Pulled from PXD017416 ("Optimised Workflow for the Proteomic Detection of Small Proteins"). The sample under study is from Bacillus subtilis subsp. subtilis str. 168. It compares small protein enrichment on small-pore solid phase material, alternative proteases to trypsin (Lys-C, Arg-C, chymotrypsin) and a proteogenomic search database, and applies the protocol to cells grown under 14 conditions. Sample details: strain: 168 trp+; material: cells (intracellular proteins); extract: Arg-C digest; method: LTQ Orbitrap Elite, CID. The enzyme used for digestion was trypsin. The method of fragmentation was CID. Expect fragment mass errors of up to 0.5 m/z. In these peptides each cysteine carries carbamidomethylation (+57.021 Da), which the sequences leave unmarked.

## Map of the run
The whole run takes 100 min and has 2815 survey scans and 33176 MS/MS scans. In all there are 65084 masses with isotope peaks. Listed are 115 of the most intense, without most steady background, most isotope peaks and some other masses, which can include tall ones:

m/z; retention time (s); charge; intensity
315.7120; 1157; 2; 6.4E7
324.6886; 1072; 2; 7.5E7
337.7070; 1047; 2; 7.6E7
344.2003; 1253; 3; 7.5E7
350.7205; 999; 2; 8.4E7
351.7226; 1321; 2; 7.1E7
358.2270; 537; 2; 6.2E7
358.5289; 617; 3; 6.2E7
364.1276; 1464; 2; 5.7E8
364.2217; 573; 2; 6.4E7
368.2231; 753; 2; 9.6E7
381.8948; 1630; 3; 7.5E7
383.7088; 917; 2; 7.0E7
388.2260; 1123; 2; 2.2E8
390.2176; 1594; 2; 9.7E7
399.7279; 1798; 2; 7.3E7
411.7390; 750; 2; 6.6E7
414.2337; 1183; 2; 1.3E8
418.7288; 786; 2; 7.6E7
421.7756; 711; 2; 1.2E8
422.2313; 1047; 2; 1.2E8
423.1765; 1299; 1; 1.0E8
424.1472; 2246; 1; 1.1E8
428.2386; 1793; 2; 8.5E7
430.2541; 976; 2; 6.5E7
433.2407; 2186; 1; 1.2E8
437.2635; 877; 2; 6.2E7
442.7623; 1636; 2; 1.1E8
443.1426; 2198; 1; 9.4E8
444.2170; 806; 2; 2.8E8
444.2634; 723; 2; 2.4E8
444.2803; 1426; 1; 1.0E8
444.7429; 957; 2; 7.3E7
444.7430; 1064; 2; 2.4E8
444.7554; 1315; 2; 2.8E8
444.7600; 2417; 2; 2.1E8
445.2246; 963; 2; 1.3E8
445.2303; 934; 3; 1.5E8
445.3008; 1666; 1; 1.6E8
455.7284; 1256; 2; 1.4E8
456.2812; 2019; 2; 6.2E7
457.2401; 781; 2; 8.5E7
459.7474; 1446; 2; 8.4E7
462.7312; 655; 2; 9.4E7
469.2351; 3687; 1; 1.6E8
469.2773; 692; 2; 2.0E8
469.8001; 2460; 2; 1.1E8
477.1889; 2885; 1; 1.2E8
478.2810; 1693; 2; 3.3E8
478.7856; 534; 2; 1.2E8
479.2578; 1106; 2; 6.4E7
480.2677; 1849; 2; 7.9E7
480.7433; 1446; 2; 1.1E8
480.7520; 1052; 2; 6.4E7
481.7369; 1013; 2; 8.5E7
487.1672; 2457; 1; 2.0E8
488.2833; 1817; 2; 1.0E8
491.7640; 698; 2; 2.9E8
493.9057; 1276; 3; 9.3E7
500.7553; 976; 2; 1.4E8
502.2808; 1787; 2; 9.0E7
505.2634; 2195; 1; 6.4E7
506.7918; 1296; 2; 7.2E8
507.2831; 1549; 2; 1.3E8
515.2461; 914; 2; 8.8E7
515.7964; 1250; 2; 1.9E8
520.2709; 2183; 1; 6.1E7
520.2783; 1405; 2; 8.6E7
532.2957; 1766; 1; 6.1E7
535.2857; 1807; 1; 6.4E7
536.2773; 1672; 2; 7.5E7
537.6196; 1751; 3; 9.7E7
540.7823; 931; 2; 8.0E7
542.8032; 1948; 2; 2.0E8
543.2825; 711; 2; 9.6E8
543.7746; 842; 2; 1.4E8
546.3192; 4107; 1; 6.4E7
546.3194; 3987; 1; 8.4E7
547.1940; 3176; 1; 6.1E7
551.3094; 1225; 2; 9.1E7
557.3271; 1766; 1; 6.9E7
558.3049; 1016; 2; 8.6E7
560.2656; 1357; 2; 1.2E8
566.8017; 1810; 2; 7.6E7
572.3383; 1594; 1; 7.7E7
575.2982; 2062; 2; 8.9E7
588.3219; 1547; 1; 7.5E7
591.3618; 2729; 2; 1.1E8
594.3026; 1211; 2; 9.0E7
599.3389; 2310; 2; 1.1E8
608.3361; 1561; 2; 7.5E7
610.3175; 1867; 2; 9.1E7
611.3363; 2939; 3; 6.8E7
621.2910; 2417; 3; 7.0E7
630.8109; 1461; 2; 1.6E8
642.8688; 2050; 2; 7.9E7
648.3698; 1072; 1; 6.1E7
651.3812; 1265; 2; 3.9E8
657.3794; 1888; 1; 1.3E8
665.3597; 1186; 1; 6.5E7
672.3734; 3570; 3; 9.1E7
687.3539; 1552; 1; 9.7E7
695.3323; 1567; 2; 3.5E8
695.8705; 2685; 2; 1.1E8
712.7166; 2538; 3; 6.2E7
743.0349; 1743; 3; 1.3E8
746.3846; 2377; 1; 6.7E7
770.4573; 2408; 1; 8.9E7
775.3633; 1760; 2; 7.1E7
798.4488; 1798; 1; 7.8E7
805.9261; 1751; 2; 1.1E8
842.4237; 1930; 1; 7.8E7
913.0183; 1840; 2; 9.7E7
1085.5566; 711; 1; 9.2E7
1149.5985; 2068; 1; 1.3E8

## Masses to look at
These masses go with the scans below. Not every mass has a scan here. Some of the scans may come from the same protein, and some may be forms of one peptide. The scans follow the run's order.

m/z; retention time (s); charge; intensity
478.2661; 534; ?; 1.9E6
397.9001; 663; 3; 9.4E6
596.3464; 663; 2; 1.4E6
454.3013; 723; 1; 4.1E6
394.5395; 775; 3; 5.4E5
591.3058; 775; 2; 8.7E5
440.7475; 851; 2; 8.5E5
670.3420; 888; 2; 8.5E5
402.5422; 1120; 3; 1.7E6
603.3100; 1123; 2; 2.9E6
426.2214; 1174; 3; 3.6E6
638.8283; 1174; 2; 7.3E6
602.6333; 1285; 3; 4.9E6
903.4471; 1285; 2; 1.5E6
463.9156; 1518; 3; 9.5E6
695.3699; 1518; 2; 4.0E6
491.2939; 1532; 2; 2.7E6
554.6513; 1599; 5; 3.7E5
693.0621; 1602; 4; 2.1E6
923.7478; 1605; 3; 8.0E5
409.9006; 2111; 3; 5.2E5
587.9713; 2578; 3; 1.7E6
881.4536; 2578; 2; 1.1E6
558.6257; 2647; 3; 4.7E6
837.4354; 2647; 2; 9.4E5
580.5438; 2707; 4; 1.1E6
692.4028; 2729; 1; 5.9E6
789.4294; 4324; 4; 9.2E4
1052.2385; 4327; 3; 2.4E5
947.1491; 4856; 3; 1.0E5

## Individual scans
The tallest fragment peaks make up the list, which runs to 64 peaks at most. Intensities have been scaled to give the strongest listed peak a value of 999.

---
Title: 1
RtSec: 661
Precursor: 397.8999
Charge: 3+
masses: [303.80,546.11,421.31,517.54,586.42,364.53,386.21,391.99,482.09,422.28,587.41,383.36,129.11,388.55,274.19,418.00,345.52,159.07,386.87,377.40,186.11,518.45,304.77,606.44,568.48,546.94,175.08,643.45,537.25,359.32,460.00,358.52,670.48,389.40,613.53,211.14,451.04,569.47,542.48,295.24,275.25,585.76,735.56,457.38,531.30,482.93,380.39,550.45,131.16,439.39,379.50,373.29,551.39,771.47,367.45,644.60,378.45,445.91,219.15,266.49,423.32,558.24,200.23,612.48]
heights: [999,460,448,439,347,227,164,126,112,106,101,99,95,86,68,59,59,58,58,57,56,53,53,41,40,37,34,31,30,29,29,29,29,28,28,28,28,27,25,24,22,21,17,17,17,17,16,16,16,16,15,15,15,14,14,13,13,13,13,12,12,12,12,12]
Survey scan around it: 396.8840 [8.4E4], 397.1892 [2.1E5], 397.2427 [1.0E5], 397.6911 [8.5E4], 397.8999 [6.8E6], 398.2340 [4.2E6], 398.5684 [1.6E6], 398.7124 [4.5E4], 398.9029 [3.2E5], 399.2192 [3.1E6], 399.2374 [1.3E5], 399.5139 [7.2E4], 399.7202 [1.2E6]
Possible peptides:
* TGAKVEGKFVR [99%]
From: Elongation factor G (fusA, P80868)
Annotated peaks: y5^2+ at 303.80, y10^2+ at 546.11, y3 at 421.31, y9^2+ at 517.54, b6 at 586.42, y10^3+ at 364.53, b8^2+ at 386.21, p-H2O^3+ at 391.99, y8^2+ at 482.09, y3 13C at 422.28, b6 13C at 587.41, y2 at 274.19, y7^2+ at 418.00, b2 at 159.07, y5 at 606.44, y1 at 175.08, b7 at 643.45, b9^2+ at 460.00, y3^2+ at 211.14, b8 at 771.47, b7 13C at 644.60

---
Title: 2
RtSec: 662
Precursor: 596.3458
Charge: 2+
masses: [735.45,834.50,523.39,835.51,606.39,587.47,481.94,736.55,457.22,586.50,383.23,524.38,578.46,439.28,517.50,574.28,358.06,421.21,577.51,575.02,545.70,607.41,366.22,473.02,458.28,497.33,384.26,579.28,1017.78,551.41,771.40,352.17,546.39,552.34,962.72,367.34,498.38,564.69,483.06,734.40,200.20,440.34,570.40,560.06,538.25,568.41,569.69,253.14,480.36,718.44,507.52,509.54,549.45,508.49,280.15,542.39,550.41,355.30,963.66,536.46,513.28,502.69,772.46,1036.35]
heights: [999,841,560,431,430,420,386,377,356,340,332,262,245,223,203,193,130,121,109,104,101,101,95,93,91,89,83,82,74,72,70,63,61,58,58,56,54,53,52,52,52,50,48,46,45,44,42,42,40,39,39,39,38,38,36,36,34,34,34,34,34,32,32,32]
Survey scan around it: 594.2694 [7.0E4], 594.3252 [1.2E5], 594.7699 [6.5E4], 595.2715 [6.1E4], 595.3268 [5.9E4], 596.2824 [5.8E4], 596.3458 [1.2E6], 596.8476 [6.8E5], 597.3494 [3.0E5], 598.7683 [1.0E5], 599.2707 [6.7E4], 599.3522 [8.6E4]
Same neutral mass as scan 1, in a different charge state and at about the same time. The peaks in common include scan 1's b6, b8, y3, y5, y8^2+, y9^2+ and y10^2+.
Possible peptides:
* TGAKVEGKFVR [99%]
From: Elongation factor G (fusA, P80868)
Annotated peaks: y6 at 735.45, y7 at 834.50, y7 13C at 835.51, y5 at 606.39, p-H2O^2+ at 587.47, y8^2+ at 481.94, y6 13C at 736.55, b5 at 457.22, b6 at 586.50, b5-H2O at 439.28, y9^2+ at 517.50, b4 at 358.06, y3 at 421.21, y10^2+ at 545.70, y5 13C at 607.41, y8-H2O^2+ at 473.02, b5 13C at 458.28, b10 at 1017.78, b8 at 771.40, y8 at 962.72, b6-H2O at 568.41, y6-NH3 at 718.44, y4 at 549.45, y8 13C at 963.66, b8 13C at 772.46

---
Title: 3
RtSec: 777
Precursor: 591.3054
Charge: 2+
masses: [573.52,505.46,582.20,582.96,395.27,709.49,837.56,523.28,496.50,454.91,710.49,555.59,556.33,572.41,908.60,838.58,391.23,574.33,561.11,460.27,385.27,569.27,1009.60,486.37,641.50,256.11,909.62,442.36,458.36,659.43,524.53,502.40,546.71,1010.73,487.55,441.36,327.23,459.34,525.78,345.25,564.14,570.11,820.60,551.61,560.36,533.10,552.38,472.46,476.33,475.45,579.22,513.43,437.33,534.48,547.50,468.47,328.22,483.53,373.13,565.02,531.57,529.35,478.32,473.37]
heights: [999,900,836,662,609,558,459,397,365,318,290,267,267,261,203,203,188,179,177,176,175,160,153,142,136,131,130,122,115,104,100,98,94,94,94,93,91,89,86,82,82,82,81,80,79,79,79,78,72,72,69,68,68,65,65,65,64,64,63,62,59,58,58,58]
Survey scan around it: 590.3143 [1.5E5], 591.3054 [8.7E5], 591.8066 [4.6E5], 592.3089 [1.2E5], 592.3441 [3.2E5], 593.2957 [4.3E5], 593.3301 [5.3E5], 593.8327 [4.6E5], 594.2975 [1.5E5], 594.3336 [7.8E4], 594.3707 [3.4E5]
Possible peptides:
* ATTAQWKGYR [99%]
From: Elongation factor G (fusA, P80868)
Annotated peaks: y8^2+ or y4-H2O at 505.46, p-H2O^2+ at 582.20, y3 at 395.27, y5 at 709.49, y6 at 837.56, y4 at 523.28, y7^2+ at 454.91, y5 13C at 710.49, y7 at 908.60, y6 13C at 838.58, y8 at 1009.60, y7 13C at 909.62, b6 at 659.43, y8 13C at 1010.73, b4-H2O at 327.23, b4 at 345.25, b5 at 473.37

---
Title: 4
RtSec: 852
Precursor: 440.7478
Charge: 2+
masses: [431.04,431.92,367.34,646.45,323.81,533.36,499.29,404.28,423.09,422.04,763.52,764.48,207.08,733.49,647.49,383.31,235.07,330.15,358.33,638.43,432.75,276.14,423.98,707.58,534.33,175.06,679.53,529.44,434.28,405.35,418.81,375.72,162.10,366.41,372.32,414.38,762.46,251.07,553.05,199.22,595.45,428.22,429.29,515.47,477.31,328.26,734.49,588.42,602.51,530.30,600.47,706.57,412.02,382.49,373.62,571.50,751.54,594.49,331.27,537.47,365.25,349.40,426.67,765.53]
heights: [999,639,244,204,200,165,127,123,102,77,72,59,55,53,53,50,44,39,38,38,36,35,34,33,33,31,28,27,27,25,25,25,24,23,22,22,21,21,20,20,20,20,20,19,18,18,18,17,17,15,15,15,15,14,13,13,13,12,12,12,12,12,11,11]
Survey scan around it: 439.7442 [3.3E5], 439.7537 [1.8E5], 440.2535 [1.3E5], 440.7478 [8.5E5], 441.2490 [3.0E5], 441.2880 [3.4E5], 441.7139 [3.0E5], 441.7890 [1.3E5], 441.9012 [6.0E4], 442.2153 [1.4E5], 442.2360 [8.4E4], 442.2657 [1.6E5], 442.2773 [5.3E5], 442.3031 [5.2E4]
Possible peptides:
* FSLEKTR [99%]
From: Elongation factor G (fusA, P80868)
Annotated peaks: y6^2+ at 367.34, y5 at 646.45, y5^2+ at 323.81, y4 at 533.36, y3 at 404.28, a2 at 207.08, y6 at 733.49, y5 13C at 647.49, b2 at 235.07, b3-H2O at 330.15, y2 at 276.14, y4 13C at 534.33, y1 at 175.06, y3 13C at 405.35, y6 13C at 734.49

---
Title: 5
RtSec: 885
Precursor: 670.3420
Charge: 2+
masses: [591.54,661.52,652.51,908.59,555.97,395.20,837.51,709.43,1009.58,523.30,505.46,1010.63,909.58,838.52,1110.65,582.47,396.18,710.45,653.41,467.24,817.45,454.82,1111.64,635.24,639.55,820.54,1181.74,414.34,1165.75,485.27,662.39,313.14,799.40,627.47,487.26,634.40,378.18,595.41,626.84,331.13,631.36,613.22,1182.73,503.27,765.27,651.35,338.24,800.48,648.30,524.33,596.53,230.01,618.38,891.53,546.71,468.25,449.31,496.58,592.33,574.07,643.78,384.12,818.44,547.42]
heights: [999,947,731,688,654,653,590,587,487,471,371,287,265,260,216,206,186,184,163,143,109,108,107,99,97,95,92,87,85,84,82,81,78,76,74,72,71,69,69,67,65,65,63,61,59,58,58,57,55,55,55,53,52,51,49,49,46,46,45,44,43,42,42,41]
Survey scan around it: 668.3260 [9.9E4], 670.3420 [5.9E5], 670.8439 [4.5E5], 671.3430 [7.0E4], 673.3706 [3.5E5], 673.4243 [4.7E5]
Against scan 3, this peptide measures about 158.07 Da heavier. Recurring here: that scan's y3, y4, y5, y6, y7, y7^2+ and y8. Moved by the same mass: scan 3's b4 to 503.27 (b6 here), b5 to 631.36 (b7 here), b6 to 817.45 (b8 here).
Possible peptides:
* SAATTAQWKGYR [99%]
From: Elongation factor G (fusA, P80868)
Annotated peaks: y10^2+ at 591.54, p-H2O^2+ at 661.52, y7 at 908.59, y9^2+ at 555.97, y3 at 395.20, y6 at 837.51, y5 at 709.43, y8 at 1009.58, y4 at 523.30, y8^2+ at 505.46, y8 13C at 1010.63, y7 13C at 909.58, y6 13C at 838.52, y9 at 1110.65, y10-H2O^2+ at 582.47, y3 13C at 396.18, y5 13C at 710.45, b8 at 817.45, y7^2+ at 454.82, y9 13C at 1111.64, y6-NH3 at 820.54, y10 at 1181.74, b5-H2O at 414.34, b11 at 1165.75, b6-H2O at 485.27, b4-H2O at 313.14, b8-H2O at 799.40, y3-NH3 at 378.18, y11^2+ at 626.84, b4 at 331.13, b7 at 631.36, y10 13C at 1182.73, b6 at 503.27, y2 at 338.24, y4 13C at 524.33, y7-NH3 at 891.53, b8 13C at 818.44

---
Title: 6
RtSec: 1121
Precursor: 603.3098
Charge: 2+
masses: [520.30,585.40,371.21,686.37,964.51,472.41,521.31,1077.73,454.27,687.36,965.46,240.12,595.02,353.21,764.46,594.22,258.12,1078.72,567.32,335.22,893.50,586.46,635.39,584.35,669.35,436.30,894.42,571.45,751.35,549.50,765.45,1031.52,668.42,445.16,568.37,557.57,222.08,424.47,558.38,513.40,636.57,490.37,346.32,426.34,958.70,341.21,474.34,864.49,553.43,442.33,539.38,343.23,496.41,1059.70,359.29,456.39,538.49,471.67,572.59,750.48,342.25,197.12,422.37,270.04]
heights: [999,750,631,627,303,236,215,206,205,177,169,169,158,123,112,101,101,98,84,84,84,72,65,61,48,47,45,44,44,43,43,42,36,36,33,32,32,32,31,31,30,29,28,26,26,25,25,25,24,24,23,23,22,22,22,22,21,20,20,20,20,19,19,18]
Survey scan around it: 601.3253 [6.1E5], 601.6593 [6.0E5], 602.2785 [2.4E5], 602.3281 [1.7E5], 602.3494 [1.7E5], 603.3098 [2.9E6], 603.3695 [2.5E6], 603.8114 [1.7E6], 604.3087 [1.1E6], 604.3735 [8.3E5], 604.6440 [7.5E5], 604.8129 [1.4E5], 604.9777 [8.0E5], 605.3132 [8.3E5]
Possible peptides:
* KLAEEDPTFR [99%]
From: Elongation factor G (fusA, P80868)
Annotated peaks: y4 at 520.30, b6 at 686.37, y8 at 964.51, y4 13C at 521.31, y9 at 1077.73, b6 13C at 687.36, y8 13C at 965.46, y6 at 764.46, p-H2O^2+ at 594.22, y9 13C at 1078.72, y7 at 893.50, y5 at 635.39, b6-NH3 at 669.35, y7 13C at 894.42, b5 at 571.45, b9 at 1031.52, b6-H2O at 668.42, b4-H2O at 424.47, y5 13C at 636.57, b5-H2O at 553.43, b4 at 442.33, y9^2+ at 539.38, b5 13C at 572.59

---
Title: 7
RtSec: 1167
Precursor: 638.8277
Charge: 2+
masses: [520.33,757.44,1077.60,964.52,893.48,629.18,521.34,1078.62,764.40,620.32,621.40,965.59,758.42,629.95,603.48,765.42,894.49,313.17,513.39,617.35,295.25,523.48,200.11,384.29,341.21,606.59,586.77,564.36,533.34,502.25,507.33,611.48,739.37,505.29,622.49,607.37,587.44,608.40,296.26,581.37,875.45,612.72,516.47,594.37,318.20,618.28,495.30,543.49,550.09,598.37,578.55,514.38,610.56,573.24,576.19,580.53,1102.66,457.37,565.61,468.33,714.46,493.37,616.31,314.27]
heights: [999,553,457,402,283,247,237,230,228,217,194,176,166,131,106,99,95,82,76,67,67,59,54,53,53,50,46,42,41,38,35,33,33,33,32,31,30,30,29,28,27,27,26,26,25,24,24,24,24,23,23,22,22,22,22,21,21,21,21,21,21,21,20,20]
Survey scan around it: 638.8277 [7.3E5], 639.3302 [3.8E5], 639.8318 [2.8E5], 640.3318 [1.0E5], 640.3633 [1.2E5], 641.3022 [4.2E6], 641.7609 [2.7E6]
Compared with scan 6, the neutral mass is about 71.04 Da heavier. Recurring here: scan 6's y4, y6, y7, y8 and y9. Moved by the same mass: that scan's b4 to 513.39 (b5 here), b6 to 757.44 (b7 here), b9 to 1102.66 (b10 here).
Possible peptides:
* AKLAEEDPTFR [99%]
From: Elongation factor G (fusA, P80868)
Annotated peaks: y4 at 520.33, b7 at 757.44, y9 at 1077.60, y8 at 964.52, y7 at 893.48, y4 13C at 521.34, y9 13C at 1078.62, y6 at 764.40, y8 13C at 965.59, b7 13C at 758.42, y10^2+ at 603.48, y6 13C at 765.42, y7 13C at 894.49, b3 at 313.17, b5 at 513.39, y5-H2O at 617.35, b3-H2O at 295.25, b2 at 200.11, b4 at 384.29, y4-H2O at 502.25, b7-H2O at 739.37, y7-H2O at 875.45, y5^2+ at 318.20, b5-H2O at 495.30, b5 13C at 514.38, b10 at 1102.66

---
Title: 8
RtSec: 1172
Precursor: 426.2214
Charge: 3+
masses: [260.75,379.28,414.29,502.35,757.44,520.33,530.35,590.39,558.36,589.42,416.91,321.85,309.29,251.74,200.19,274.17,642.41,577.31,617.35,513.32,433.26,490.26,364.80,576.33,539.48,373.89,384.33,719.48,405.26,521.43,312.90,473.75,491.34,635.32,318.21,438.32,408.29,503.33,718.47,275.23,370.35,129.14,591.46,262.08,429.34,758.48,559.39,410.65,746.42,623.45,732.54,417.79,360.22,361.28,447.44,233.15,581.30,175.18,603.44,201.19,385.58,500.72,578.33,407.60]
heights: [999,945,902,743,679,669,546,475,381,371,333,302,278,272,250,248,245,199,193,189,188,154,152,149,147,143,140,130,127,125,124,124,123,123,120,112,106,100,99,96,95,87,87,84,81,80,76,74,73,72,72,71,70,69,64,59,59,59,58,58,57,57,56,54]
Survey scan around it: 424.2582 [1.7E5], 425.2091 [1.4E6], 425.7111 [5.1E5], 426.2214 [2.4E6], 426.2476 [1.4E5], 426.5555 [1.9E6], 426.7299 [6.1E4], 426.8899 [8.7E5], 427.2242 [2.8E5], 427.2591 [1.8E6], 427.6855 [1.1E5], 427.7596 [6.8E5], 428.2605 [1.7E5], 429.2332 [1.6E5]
Same neutral mass as scan 7, at another charge and at about the same time. The peaks in common include scan 7's b2, b4, b5, b7, y4, y5^2+ and y10^2+.
Possible peptides:
* AKLAEEDPTFR [99%]
From: Elongation factor G (fusA, P80868)
Annotated peaks: y4^2+ at 260.75, b7^2+ at 379.28, y4-H2O at 502.35, b7 at 757.44, y4 at 520.33, b6^2+ at 321.85, b2 at 200.19, b6 at 642.41, y5-H2O at 617.35, b5 at 513.32, y9^2+ at 539.48, y6-H2O^2+ at 373.89, b4 at 384.33, y3-H2O at 405.26, y4 13C at 521.43, b6-H2O^2+ at 312.90, y5 at 635.32, y5^2+ at 318.21, b7-H2O^2+ at 370.35, b7 13C at 758.48, y6-H2O at 746.42, y7^2+ at 447.44, y1 at 175.18, y10^2+ at 603.44

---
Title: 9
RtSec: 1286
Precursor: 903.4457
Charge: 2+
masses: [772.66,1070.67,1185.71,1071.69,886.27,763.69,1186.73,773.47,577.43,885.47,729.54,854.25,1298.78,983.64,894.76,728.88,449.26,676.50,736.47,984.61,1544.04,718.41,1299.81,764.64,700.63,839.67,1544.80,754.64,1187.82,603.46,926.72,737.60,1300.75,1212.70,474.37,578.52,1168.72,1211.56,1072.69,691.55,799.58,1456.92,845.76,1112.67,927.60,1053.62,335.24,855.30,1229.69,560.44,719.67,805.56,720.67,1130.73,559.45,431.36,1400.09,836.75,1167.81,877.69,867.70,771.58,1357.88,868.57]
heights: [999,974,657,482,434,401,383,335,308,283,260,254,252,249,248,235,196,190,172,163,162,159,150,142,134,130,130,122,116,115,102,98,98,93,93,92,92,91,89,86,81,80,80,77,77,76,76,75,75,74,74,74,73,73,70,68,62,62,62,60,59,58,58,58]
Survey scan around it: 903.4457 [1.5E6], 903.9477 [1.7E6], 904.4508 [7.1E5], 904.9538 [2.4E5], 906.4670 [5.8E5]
Possible peptides:
* VYSGTLDSGSYVKNSTK [99%]
From: Elongation factor G (fusA, P80868)
Annotated peaks: y15^2+ at 772.66, y10 at 1070.67, y11 at 1185.71, y10 13C at 1071.69, y15-H2O^2+ at 763.69, y11 13C at 1186.73, y5 at 577.43, y16^2+ at 854.25, y12 at 1298.78, y9 at 983.64, p-H2O^2+ at 894.76, y14^2+ at 728.88, y4 at 449.26, y6 at 676.50, b7 at 736.47, y9 13C at 984.61, y15 at 1544.04, b7-H2O at 718.41, y12 13C at 1299.81, y13^2+ at 700.63, y7 at 839.67, b6-H2O at 603.46, y8 at 926.72, b7 13C at 737.60, y5 13C at 578.52, y11-NH3 at 1168.72, y13-H2O^2+ at 691.55, y14 at 1456.92, b11-H2O at 1112.67, y8 13C at 927.60, y10-NH3 at 1053.62, y3 at 335.24, b12 at 1229.69, y5-NH3 at 560.44, b8-H2O at 805.56, b11 at 1130.73, y5-H2O at 559.45, y4-H2O at 431.36, y11-H2O at 1167.81, b13 at 1357.88

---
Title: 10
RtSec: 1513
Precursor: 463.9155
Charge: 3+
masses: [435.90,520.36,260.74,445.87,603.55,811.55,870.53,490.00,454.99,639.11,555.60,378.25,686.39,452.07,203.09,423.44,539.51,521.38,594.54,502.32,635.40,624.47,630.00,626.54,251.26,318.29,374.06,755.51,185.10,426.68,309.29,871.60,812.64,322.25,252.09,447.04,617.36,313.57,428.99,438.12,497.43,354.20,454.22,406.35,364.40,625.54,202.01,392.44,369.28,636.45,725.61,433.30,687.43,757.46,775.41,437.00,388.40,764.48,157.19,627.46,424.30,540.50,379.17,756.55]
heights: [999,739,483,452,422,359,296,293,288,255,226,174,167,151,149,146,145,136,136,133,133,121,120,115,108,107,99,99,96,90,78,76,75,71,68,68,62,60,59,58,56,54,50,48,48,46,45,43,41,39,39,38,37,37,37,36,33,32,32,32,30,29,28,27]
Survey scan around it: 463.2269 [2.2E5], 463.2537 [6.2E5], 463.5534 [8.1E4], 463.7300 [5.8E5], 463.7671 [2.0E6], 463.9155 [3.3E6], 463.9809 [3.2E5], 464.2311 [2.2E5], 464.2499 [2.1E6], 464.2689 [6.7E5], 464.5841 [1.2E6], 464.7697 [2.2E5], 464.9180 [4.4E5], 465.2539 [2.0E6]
Compared with scan 8, this peptide measures about 113.08 Da heavier. Recurring here: scan 8's y4, y4^2+, y5, y5^2+, y9^2+ and y10^2+. Moved by the same mass, divided by the ion's charge: scan 8's b4 to 497.43 (b5 here), b5 to 626.54 (b6 here), b6 to 755.51 (b7 here), b6^2+ to 378.25 (b7^2+ here), b7 to 870.53 (b8 here).
Possible peptides:
* LAKLAEEDPTFR [99%]
From: Elongation factor G (fusA, P80868)
Annotated peaks: b8^2+ at 435.90, y4 at 520.36, y4^2+ at 260.74, y10^2+ at 603.55, b8 at 870.53, y11^2+ at 639.11, b7^2+ at 378.25, y3 at 423.44, y9^2+ at 539.51, y4 13C at 521.38, y10-H2O^2+ at 594.54, y4-H2O at 502.32, y5 at 635.40, y11-H2O^2+ at 630.00, b6 at 626.54, y5^2+ at 318.29, b7 at 755.51, b2 at 185.10, y11^3+ or b8-H2O^2+ at 426.68, b8 13C at 871.60, y2 at 322.25, y5-H2O at 617.36, b5 at 497.43, y5 13C at 636.45, y6 at 764.48, b6 13C at 627.46, y3 13C at 424.30, b7 13C at 756.55

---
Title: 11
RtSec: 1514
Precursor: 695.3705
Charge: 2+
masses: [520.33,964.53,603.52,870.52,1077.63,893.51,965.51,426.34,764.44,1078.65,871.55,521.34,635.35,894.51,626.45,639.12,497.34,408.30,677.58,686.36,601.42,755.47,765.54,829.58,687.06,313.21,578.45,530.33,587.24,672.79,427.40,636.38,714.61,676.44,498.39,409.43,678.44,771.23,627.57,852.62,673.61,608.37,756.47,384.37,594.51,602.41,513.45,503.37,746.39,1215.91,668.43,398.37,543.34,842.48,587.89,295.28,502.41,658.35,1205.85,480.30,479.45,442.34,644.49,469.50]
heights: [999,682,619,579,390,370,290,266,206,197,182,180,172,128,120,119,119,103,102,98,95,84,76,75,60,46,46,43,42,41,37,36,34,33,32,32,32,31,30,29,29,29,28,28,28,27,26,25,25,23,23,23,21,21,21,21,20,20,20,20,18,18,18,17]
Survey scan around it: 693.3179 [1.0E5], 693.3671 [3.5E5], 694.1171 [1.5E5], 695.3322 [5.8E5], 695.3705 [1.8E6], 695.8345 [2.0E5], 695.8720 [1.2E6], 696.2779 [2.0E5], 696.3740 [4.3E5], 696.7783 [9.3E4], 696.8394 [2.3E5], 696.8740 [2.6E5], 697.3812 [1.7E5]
Same neutral mass as scan 10, at another charge and at about the same time. The peaks in common include scan 10's b6, b7, b8, y4, y5, y6, y10^2+ and y11^2+.
Possible peptides:
* LAKLAEEDPTFR [99%]
From: Elongation factor G (fusA, P80868)
Annotated peaks: y4 at 520.33, y8 at 964.53, y10^2+ at 603.52, b8 at 870.52, y9 at 1077.63, y7 at 893.51, y8 13C at 965.51, b4 at 426.34, y6 at 764.44, y9 13C at 1078.65, b8 13C at 871.55, y4 13C at 521.34, y5 at 635.35, y7 13C at 894.51, b6 at 626.45, y11^2+ at 639.12, b5 at 497.34, b4-H2O at 408.30, p-H2O^2+ at 686.36, b7 at 755.47, y6 13C at 765.54, b3 at 313.21, b4 13C at 427.40, y5 13C at 636.38, b5 13C at 498.39, b6 13C at 627.57, b8-H2O at 852.62, b7 13C at 756.47, y4-NH3 at 503.37, y6-H2O at 746.39, a4 at 398.37, a8 at 842.48, b3-H2O at 295.28, y4-H2O at 502.41, b5-NH3 at 480.30, b5-H2O at 479.45

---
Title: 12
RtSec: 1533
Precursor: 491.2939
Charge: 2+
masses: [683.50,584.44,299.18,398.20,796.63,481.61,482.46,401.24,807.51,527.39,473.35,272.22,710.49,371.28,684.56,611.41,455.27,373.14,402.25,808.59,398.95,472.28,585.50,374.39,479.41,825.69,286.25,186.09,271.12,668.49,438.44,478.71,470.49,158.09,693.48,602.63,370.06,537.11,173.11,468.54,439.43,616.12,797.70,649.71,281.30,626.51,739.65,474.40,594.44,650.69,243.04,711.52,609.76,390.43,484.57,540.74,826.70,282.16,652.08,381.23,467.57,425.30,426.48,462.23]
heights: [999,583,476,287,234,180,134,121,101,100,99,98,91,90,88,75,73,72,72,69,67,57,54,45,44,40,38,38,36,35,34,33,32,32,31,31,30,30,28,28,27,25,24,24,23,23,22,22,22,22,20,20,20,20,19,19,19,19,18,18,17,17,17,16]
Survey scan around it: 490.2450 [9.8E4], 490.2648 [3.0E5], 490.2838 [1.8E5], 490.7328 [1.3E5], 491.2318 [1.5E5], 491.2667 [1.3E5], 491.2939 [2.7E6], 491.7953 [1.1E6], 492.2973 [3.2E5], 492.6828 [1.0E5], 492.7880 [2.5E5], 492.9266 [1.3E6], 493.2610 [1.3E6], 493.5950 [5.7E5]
Possible peptides:
* NAIVGGVVPR [99%]
From: Elongation factor G (fusA, P80868)
Annotated peaks: y7 at 683.50, y6 at 584.44, b3 at 299.18, b4 at 398.20, y8 at 796.63, b9 at 807.51, y5 at 527.39, y2 at 272.22, b8 at 710.49, y3 at 371.28, y7 13C at 684.56, b7 at 611.41, b5 at 455.27, y6 13C at 585.50, b2 at 186.09, y4 at 470.49, b8-NH3 at 693.48, y8 13C at 797.70, b3-H2O at 281.30, b7-NH3 at 594.44, b8 13C at 711.52, b4-NH3 at 381.23

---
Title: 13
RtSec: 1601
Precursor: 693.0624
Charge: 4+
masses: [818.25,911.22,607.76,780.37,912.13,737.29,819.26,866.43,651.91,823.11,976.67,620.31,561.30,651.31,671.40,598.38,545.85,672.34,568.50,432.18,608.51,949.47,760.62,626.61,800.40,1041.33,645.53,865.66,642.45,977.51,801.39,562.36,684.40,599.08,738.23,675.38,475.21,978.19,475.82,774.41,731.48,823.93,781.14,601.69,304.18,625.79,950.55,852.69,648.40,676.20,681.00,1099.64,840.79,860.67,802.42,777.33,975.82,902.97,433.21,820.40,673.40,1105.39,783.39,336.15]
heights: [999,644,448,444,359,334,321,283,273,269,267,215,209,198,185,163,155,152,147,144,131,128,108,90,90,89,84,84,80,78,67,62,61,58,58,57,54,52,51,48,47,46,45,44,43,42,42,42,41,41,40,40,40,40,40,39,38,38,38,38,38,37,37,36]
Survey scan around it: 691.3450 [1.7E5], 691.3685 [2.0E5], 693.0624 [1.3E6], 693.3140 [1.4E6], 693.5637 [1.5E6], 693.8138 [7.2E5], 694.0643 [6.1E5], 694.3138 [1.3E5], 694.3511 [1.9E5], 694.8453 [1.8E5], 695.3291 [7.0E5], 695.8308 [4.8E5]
Possible peptides:
* IHKIGETHEGASQMDWMEQEQER [90%]
From: Elongation factor G (fusA, P80868)
Annotated peaks: y6 or b15^2+ at 818.25, b16^2+ at 911.22, b16^3+ at 607.76, b20^3+ at 780.37, b19^3+ at 737.29, b17^2+ at 976.67, y4 at 561.30, b17^3+ at 651.31, y5-H2O at 671.40, b15^3+ at 545.85, y8^2+ at 568.50, y3 at 432.18, y7 at 949.47, b14^2+ at 760.62, y6-H2O at 800.40, b18^2+ at 1041.33, y4 13C at 562.36, y2 at 304.18, y7 13C at 950.55, y3 13C at 433.21

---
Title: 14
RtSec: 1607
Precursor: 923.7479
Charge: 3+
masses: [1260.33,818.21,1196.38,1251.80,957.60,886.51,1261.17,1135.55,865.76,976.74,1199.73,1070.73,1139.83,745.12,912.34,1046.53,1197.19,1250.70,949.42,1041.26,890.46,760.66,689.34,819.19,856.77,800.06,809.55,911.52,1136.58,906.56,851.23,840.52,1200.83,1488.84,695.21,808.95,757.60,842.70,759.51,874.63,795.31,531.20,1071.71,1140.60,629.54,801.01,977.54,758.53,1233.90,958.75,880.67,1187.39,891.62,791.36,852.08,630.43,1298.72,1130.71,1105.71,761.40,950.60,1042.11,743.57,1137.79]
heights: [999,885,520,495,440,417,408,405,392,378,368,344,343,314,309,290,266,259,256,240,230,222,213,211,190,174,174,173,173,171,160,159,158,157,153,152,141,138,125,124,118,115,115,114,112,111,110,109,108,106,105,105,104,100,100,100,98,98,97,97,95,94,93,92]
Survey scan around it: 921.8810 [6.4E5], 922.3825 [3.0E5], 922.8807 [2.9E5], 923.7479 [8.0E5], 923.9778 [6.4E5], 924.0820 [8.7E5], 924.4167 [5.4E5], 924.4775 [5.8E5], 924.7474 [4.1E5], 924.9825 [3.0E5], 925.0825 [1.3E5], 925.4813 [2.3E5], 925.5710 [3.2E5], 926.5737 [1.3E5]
Same neutral mass as scan 13, in a different charge state and at about the same time. Recurring here: scan 13's b14^2+, b17^2+, b18^2+ and y7.
Possible peptides:
* IHKIGETHEGASQMDWMEQEQER [99%]
From: Elongation factor G (fusA, P80868)
Annotated peaks: y21^2+ at 1260.33, y6 or b15^2+ at 818.21, y20^2+ at 1196.38, y22^3+ at 886.51, y8 at 1135.55, b22^3+ at 865.76, b17^2+ at 976.74, y19^2+ at 1139.83, y17^2+ at 1046.53, y9 at 1250.70, y7 at 949.42, b18^2+ at 1041.26, b14^2+ at 760.66, y5 at 689.34, y8 13C at 1136.58, y21^3+ at 840.52, b13^2+ at 695.21, b15-H2O^2+ at 808.95, b21^2+ at 1233.90, b7-H2O at 761.40, y7 13C at 950.60

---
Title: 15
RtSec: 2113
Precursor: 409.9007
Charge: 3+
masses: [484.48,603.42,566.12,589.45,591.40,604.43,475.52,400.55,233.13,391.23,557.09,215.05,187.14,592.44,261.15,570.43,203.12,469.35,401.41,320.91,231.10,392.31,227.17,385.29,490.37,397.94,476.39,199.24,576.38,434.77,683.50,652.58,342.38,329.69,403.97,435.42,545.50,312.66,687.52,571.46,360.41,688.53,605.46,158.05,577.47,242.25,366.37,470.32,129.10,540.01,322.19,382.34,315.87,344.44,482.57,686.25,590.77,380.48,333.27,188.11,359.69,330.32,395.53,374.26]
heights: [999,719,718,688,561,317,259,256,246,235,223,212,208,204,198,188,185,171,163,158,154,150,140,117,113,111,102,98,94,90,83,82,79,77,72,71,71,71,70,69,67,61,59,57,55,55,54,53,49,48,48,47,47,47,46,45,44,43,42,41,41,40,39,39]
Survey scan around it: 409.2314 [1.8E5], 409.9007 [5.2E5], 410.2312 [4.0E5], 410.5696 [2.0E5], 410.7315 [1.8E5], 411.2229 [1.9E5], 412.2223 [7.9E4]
Possible peptides:
* PYVGKLTFFR [99%]
From: Elongation factor G (fusA, P80868)
Annotated peaks: y8^2+ at 484.48, y9^2+ at 566.12, y8-H2O^2+ at 475.52, a2 at 233.13, b2 at 261.15, y4 at 570.43, y3 at 469.35, b6-H2O^2+ at 320.91, y7^2+ at 434.77, y5 at 683.50, b5 at 545.50, y4 13C at 571.46, b3 at 360.41, y3 13C at 470.32, y2 at 322.19, b7^2+ at 380.48

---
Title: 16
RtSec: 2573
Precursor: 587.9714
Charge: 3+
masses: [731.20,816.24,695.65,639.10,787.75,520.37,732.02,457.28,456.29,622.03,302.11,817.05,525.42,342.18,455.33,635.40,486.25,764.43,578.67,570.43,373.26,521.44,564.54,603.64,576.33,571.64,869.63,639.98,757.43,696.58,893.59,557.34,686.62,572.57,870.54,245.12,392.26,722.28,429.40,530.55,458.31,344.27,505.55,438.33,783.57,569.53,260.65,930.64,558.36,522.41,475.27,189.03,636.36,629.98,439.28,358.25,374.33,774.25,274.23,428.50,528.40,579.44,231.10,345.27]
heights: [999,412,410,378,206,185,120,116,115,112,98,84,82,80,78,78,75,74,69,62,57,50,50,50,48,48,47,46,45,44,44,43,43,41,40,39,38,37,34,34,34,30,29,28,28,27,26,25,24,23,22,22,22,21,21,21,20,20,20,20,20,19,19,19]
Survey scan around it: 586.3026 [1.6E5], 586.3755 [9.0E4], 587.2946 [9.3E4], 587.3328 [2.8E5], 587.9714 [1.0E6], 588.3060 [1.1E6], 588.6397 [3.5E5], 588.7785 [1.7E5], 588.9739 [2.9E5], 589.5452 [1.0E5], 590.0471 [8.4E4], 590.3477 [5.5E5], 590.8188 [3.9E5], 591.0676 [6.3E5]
Relative to scan 11, the neutral mass is about 372.17 Da heavier. Shared peaks include scan 11's y4, y5, y6, y7 and y11^2+. Moved by the same mass: scan 11's b5 to 869.63 (b9 here).
Possible peptides:
* MGIALAKLAEEDPTFR [90%]
From: Elongation factor G (fusA, P80868)
Annotated peaks: y13^2+ at 731.20, y15^2+ at 816.24, y12^2+ at 695.65, y11^2+ at 639.10, y14^2+ at 787.75, y4 at 520.37, b12^2+ at 622.03, b3 at 302.11, y14^3+ at 525.42, y5 at 635.40, b5 at 486.25, y6 at 764.43, b4 at 373.26, y4 13C at 521.44, b11^2+ at 564.54, b9 at 869.63, y7 at 893.59, b6 at 557.34, b2 at 189.03, y5 13C at 636.36, b4 13C at 374.33, a3 at 274.23

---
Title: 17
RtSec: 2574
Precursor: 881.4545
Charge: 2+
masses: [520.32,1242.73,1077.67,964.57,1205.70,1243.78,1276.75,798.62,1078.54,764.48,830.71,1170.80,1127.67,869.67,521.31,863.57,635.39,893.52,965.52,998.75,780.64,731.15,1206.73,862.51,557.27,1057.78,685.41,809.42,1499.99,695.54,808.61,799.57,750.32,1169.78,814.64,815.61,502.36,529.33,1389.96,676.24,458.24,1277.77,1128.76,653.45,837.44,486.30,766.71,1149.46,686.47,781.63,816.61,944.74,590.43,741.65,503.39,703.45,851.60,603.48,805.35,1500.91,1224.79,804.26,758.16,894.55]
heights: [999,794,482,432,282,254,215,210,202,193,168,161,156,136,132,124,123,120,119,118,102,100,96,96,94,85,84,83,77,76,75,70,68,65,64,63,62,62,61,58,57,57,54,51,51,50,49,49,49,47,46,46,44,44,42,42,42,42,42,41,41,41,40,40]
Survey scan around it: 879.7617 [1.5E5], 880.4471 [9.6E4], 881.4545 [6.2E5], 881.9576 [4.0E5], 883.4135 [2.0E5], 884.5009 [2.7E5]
The same neutral mass as scan 16, at another charge and at about the same time. The peaks in common include that scan's b6, b9, y4, y5, y6, y7, y12^2+ and y13^2+.
Possible peptides:
* MGIALAKLAEEDPTFR [99%]
From: Elongation factor G (fusA, P80868)
Annotated peaks: y4 at 520.32, b12 at 1242.73, y9 at 1077.67, y8 at 964.57, y10 at 1205.70, b12 13C at 1243.78, y11 at 1276.75, b8 at 798.62, y9 13C at 1078.54, y6 at 764.48, b11 at 1127.67, b9 at 869.67, y4 13C at 521.31, y5 at 635.39, y7 at 893.52, y8 13C at 965.52, b10 at 998.75, b8-H2O at 780.64, y13^2+ at 731.15, y10 13C at 1206.73, b6 at 557.27, b7 at 685.41, y12^2+ at 695.54, b8 13C at 799.57, y4-H2O at 502.36, a6 at 529.33, y12 at 1389.96, y11 13C at 1277.77, b11 13C at 1128.76, b5 at 486.30, b7 13C at 686.47, b9-H2O at 851.60, y10^2+ at 603.48, b12-H2O at 1224.79, y7 13C at 894.55

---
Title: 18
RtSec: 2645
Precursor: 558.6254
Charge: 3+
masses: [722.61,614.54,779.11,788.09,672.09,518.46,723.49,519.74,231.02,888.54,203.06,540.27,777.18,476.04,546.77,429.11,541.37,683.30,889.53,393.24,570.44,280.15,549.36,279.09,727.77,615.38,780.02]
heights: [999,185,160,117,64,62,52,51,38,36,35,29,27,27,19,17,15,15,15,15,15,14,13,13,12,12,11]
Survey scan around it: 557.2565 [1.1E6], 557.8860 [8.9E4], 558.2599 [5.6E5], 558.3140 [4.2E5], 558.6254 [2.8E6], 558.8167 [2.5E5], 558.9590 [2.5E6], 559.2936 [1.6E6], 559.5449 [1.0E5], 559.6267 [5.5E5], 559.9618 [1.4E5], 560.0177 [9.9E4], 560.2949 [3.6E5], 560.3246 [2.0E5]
Possible peptides:
* VMTDPYVGKLTFFR [90%]
From: Elongation factor G (fusA, P80868)
Annotated peaks: y12^2+ at 722.61, y10^2+ at 614.54, y13-H2O^2+ at 779.11, y13^2+ at 788.09, y11^2+ at 672.09, b2 at 231.02, a2 at 203.06

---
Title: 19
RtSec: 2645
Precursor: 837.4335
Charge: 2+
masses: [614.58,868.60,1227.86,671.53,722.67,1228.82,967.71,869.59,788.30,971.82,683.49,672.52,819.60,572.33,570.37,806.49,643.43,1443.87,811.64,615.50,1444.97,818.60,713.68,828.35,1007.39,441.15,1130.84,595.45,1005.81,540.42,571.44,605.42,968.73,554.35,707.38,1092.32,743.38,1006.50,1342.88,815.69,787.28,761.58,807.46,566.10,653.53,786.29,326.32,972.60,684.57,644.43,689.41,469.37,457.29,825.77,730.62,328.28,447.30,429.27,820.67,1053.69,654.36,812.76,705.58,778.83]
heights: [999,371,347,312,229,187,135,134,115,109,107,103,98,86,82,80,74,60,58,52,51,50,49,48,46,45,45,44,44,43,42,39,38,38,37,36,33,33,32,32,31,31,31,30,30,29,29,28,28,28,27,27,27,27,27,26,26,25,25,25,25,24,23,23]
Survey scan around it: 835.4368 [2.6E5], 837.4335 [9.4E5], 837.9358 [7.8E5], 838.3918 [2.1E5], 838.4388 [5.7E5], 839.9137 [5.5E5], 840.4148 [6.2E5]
The same neutral mass as scan 18, in a different charge state and at about the same time. Shared peaks include scan 18's y10^2+, y12^2+ and y13^2+.
Possible peptides:
* VMTDPYVGKLTFFR [99%]
From: Elongation factor G (fusA, P80868)
Annotated peaks: y10^2+ at 614.58, y7 at 868.60, y10 at 1227.86, y12^2+ at 722.67, y10 13C at 1228.82, y8 at 967.71, y7 13C at 869.59, y13^2+ at 788.30, y5 at 683.49, y4 at 570.37, b7 at 806.49, y12 at 1443.87, y6 at 811.64, y12 13C at 1444.97, y9 at 1130.84, y4 13C at 571.44, y8 13C at 968.73, b6 at 707.38, y11 at 1342.88, b7 13C at 807.46, y9^2+ at 566.10, y5 13C at 684.57, b6-H2O at 689.41, y3 at 469.37, b4 at 447.30, b4-H2O at 429.27, y6 13C at 812.76

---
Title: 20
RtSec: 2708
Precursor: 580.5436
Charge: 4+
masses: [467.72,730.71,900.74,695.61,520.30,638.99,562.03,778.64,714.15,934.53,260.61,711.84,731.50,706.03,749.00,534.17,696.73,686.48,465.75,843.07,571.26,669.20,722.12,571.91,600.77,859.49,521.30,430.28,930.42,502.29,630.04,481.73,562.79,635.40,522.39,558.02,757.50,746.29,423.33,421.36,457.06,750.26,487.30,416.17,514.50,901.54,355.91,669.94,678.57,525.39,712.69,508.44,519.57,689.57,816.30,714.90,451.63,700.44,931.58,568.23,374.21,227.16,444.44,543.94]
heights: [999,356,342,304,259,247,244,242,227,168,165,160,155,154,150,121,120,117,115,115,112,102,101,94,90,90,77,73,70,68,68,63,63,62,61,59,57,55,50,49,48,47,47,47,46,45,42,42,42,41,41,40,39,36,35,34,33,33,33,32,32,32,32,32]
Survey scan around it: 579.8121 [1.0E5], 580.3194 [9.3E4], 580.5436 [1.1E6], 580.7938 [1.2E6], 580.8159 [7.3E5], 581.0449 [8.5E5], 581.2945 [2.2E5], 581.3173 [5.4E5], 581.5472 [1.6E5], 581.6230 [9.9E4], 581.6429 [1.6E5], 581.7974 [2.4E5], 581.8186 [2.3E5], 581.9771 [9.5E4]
Compared with scan 17, the neutral mass is about 557.25 Da heavier. Shared peaks include that scan's y4, y5, y12^2+ and y13^2+.
Possible peptides:
* ADQDKMGIALAKLAEEDPTFR [99%]
From: Elongation factor G (fusA, P80868)
Annotated peaks: y13^2+ at 730.71, b17^2+ at 900.74, y12^2+ at 695.61, y4 at 520.30, y11^2+ at 638.99, b15^2+ or y14-H2O^2+ at 778.64, b14^2+ at 714.15, y4^2+ at 260.61, y19^3+ at 711.84, y12-H2O^2+ at 686.48, b9^2+ at 465.75, b16^2+ at 843.07, y18^3+ or b13-H2O^2+ at 669.20, y13-H2O^2+ at 722.12, b17^3+ at 600.77, b8 at 859.49, y4 13C at 521.30, b9 at 930.42, y4-H2O at 502.29, y5 at 635.40, y3 at 423.33, b13^2+ at 678.57, b9 13C at 931.58

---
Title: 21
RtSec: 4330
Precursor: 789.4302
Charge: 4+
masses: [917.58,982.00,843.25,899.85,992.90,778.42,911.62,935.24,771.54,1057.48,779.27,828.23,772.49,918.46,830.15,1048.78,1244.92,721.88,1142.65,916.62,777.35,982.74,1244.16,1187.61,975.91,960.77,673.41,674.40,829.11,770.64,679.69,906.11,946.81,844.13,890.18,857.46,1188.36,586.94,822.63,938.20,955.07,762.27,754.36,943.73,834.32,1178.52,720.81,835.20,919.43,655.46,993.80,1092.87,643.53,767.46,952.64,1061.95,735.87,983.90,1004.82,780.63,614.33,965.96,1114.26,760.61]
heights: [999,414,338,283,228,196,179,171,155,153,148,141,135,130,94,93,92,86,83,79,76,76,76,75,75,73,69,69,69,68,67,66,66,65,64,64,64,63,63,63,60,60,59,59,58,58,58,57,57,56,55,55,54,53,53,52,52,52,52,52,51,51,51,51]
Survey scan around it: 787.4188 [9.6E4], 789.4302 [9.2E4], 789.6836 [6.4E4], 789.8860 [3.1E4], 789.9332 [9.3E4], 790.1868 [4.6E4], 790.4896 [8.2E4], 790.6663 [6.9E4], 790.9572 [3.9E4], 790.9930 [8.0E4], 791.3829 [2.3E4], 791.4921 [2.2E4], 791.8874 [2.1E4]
Possible peptides:
* EYIPAVQAGLEDALENGVLAGFPLIDIKAK [90%]
From: Elongation factor G (fusA, P80868)
Annotated peaks: y27^3+ at 917.58, y16^2+ at 843.25, y17^2+ at 899.85, y19^2+ at 992.90, y15^2+ at 778.42, y18^2+ at 935.24, y20^2+ at 1057.48, y24^3+ at 828.23, b6 at 673.41

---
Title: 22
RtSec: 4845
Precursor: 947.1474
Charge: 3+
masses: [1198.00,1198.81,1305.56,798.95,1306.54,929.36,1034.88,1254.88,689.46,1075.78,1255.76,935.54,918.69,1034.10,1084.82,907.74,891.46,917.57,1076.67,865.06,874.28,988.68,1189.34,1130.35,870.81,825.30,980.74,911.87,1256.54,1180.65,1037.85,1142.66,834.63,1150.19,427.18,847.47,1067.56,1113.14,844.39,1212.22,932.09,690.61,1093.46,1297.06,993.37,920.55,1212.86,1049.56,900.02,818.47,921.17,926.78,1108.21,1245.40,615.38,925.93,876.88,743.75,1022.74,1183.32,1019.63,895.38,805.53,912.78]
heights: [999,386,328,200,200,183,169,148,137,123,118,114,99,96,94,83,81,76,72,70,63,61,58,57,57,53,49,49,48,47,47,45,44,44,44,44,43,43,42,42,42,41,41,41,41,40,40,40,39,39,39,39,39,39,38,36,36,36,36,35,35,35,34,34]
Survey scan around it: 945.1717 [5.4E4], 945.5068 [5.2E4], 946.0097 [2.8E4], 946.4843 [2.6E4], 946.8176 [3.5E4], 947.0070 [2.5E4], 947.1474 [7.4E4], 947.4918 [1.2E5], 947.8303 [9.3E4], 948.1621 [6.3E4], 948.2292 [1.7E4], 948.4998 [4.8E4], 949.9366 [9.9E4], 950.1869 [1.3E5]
Possible peptides:
* TQTNPETGQTIISGMGELHLDIIVDR selected as M+1 [55%]
* TQTNPETGQ[Deamidated]TIISGMGELHLDIIVDR [20%]
From: Elongation factor G (fusA, P80868), if the peptide is right
Annotated peaks for the first candidate: y22^2+ at 1198.00, y24^2+ at 1305.56, y22^3+ at 798.95, a9 at 929.36, y23^2+ at 1254.88, y20-H2O^2+ or y9-H2O at 1075.78, y19^2+ at 1034.10, y20^2+ at 1084.82, y16^2+ at 891.46, y15^2+ at 834.63, b4-H2O at 427.18, y5 at 615.38

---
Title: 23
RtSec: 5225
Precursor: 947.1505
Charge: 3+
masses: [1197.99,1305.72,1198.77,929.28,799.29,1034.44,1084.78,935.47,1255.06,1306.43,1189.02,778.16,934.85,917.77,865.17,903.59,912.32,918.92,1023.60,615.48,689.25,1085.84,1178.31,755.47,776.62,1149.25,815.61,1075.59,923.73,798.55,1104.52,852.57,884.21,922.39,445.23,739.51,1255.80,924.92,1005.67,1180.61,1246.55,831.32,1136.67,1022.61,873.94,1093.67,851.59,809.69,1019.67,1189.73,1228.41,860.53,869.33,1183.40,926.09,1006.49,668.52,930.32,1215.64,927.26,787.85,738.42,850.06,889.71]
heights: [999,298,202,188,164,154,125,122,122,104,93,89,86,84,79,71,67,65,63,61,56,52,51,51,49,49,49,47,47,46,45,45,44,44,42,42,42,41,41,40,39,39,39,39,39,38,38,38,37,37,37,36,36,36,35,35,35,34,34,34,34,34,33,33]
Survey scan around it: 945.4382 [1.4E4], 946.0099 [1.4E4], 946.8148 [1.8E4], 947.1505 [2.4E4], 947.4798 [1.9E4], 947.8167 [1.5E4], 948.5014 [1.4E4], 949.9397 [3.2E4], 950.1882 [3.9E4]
Possible peptides:
* TQTNPETGQ[Deamidated]TIISGMGELHLDIIVDR [30%]
* TQTN[Deamidated]PETGQTIISGMGELHLDIIVDR [10%]
From: Elongation factor G (fusA, P80868), if the peptide is right
Annotated peaks for the first candidate: y22^2+ at 1197.99, y24^2+ at 1305.72, y22^3+ at 799.29, y19^2+ at 1034.44, y20^2+ at 1084.78, y23^2+ at 1255.06, y22-H2O^2+ at 1189.02, y14^2+ at 778.16, y5 at 615.48, y9-H2O at 1075.59, b4 at 445.23, y9 at 1093.67

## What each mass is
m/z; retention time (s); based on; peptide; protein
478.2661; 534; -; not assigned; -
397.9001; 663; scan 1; TGAKVEGKFVR; fusA
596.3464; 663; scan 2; TGAKVEGKFVR; fusA
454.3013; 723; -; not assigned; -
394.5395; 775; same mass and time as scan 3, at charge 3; ATTAQWKGYR; fusA
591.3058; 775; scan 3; ATTAQWKGYR; fusA
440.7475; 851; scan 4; FSLEKTR; fusA
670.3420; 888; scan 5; SAATTAQWKGYR; fusA
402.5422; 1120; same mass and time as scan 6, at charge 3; KLAEEDPTFR; fusA
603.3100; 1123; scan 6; KLAEEDPTFR; fusA
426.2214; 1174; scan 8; AKLAEEDPTFR; fusA
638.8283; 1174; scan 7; AKLAEEDPTFR; fusA
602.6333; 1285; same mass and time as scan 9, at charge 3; VYSGTLDSGSYVKNSTK; fusA
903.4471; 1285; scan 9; VYSGTLDSGSYVKNSTK; fusA
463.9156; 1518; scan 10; LAKLAEEDPTFR; fusA
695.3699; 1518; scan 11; LAKLAEEDPTFR; fusA
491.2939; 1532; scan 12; NAIVGGVVPR; fusA
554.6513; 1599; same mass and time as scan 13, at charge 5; IHKIGETHEGASQMDWMEQEQER; fusA
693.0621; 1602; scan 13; IHKIGETHEGASQMDWMEQEQER; fusA
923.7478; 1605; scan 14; IHKIGETHEGASQMDWMEQEQER; fusA
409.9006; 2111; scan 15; PYVGKLTFFR; fusA
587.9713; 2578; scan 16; MGIALAKLAEEDPTFR; fusA
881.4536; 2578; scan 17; MGIALAKLAEEDPTFR; fusA
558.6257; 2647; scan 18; VMTDPYVGKLTFFR; fusA
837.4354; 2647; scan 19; VMTDPYVGKLTFFR; fusA
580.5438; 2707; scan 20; ADQDKMGIALAKLAEEDPTFR; fusA
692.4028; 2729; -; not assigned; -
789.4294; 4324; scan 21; EYIPAVQAGLEDALENGVLAGFPLIDIKAK; fusA
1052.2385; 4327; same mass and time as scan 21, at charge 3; EYIPAVQAGLEDALENGVLAGFPLIDIKAK; fusA
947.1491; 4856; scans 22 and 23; TQTNPETGQTIISGMGELHLDIIVDR selected as M+1 (uncertain); fusA, if the peptide is right

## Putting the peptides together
- Scans 1, 2, 3, 4, 5, 6, 7, 8, 9, 10, 11, 12, 13, 14, 15, 16, 17, 18, 19, 20 and 21: 15 peptides of Elongation factor G (fusA, P80868). These scans cover residues 5-11, 37-59, 65-76, 315-345, 417-437, 487-497 and 525-564 of its 692 residues. Scans 22 and 23 may belong here too.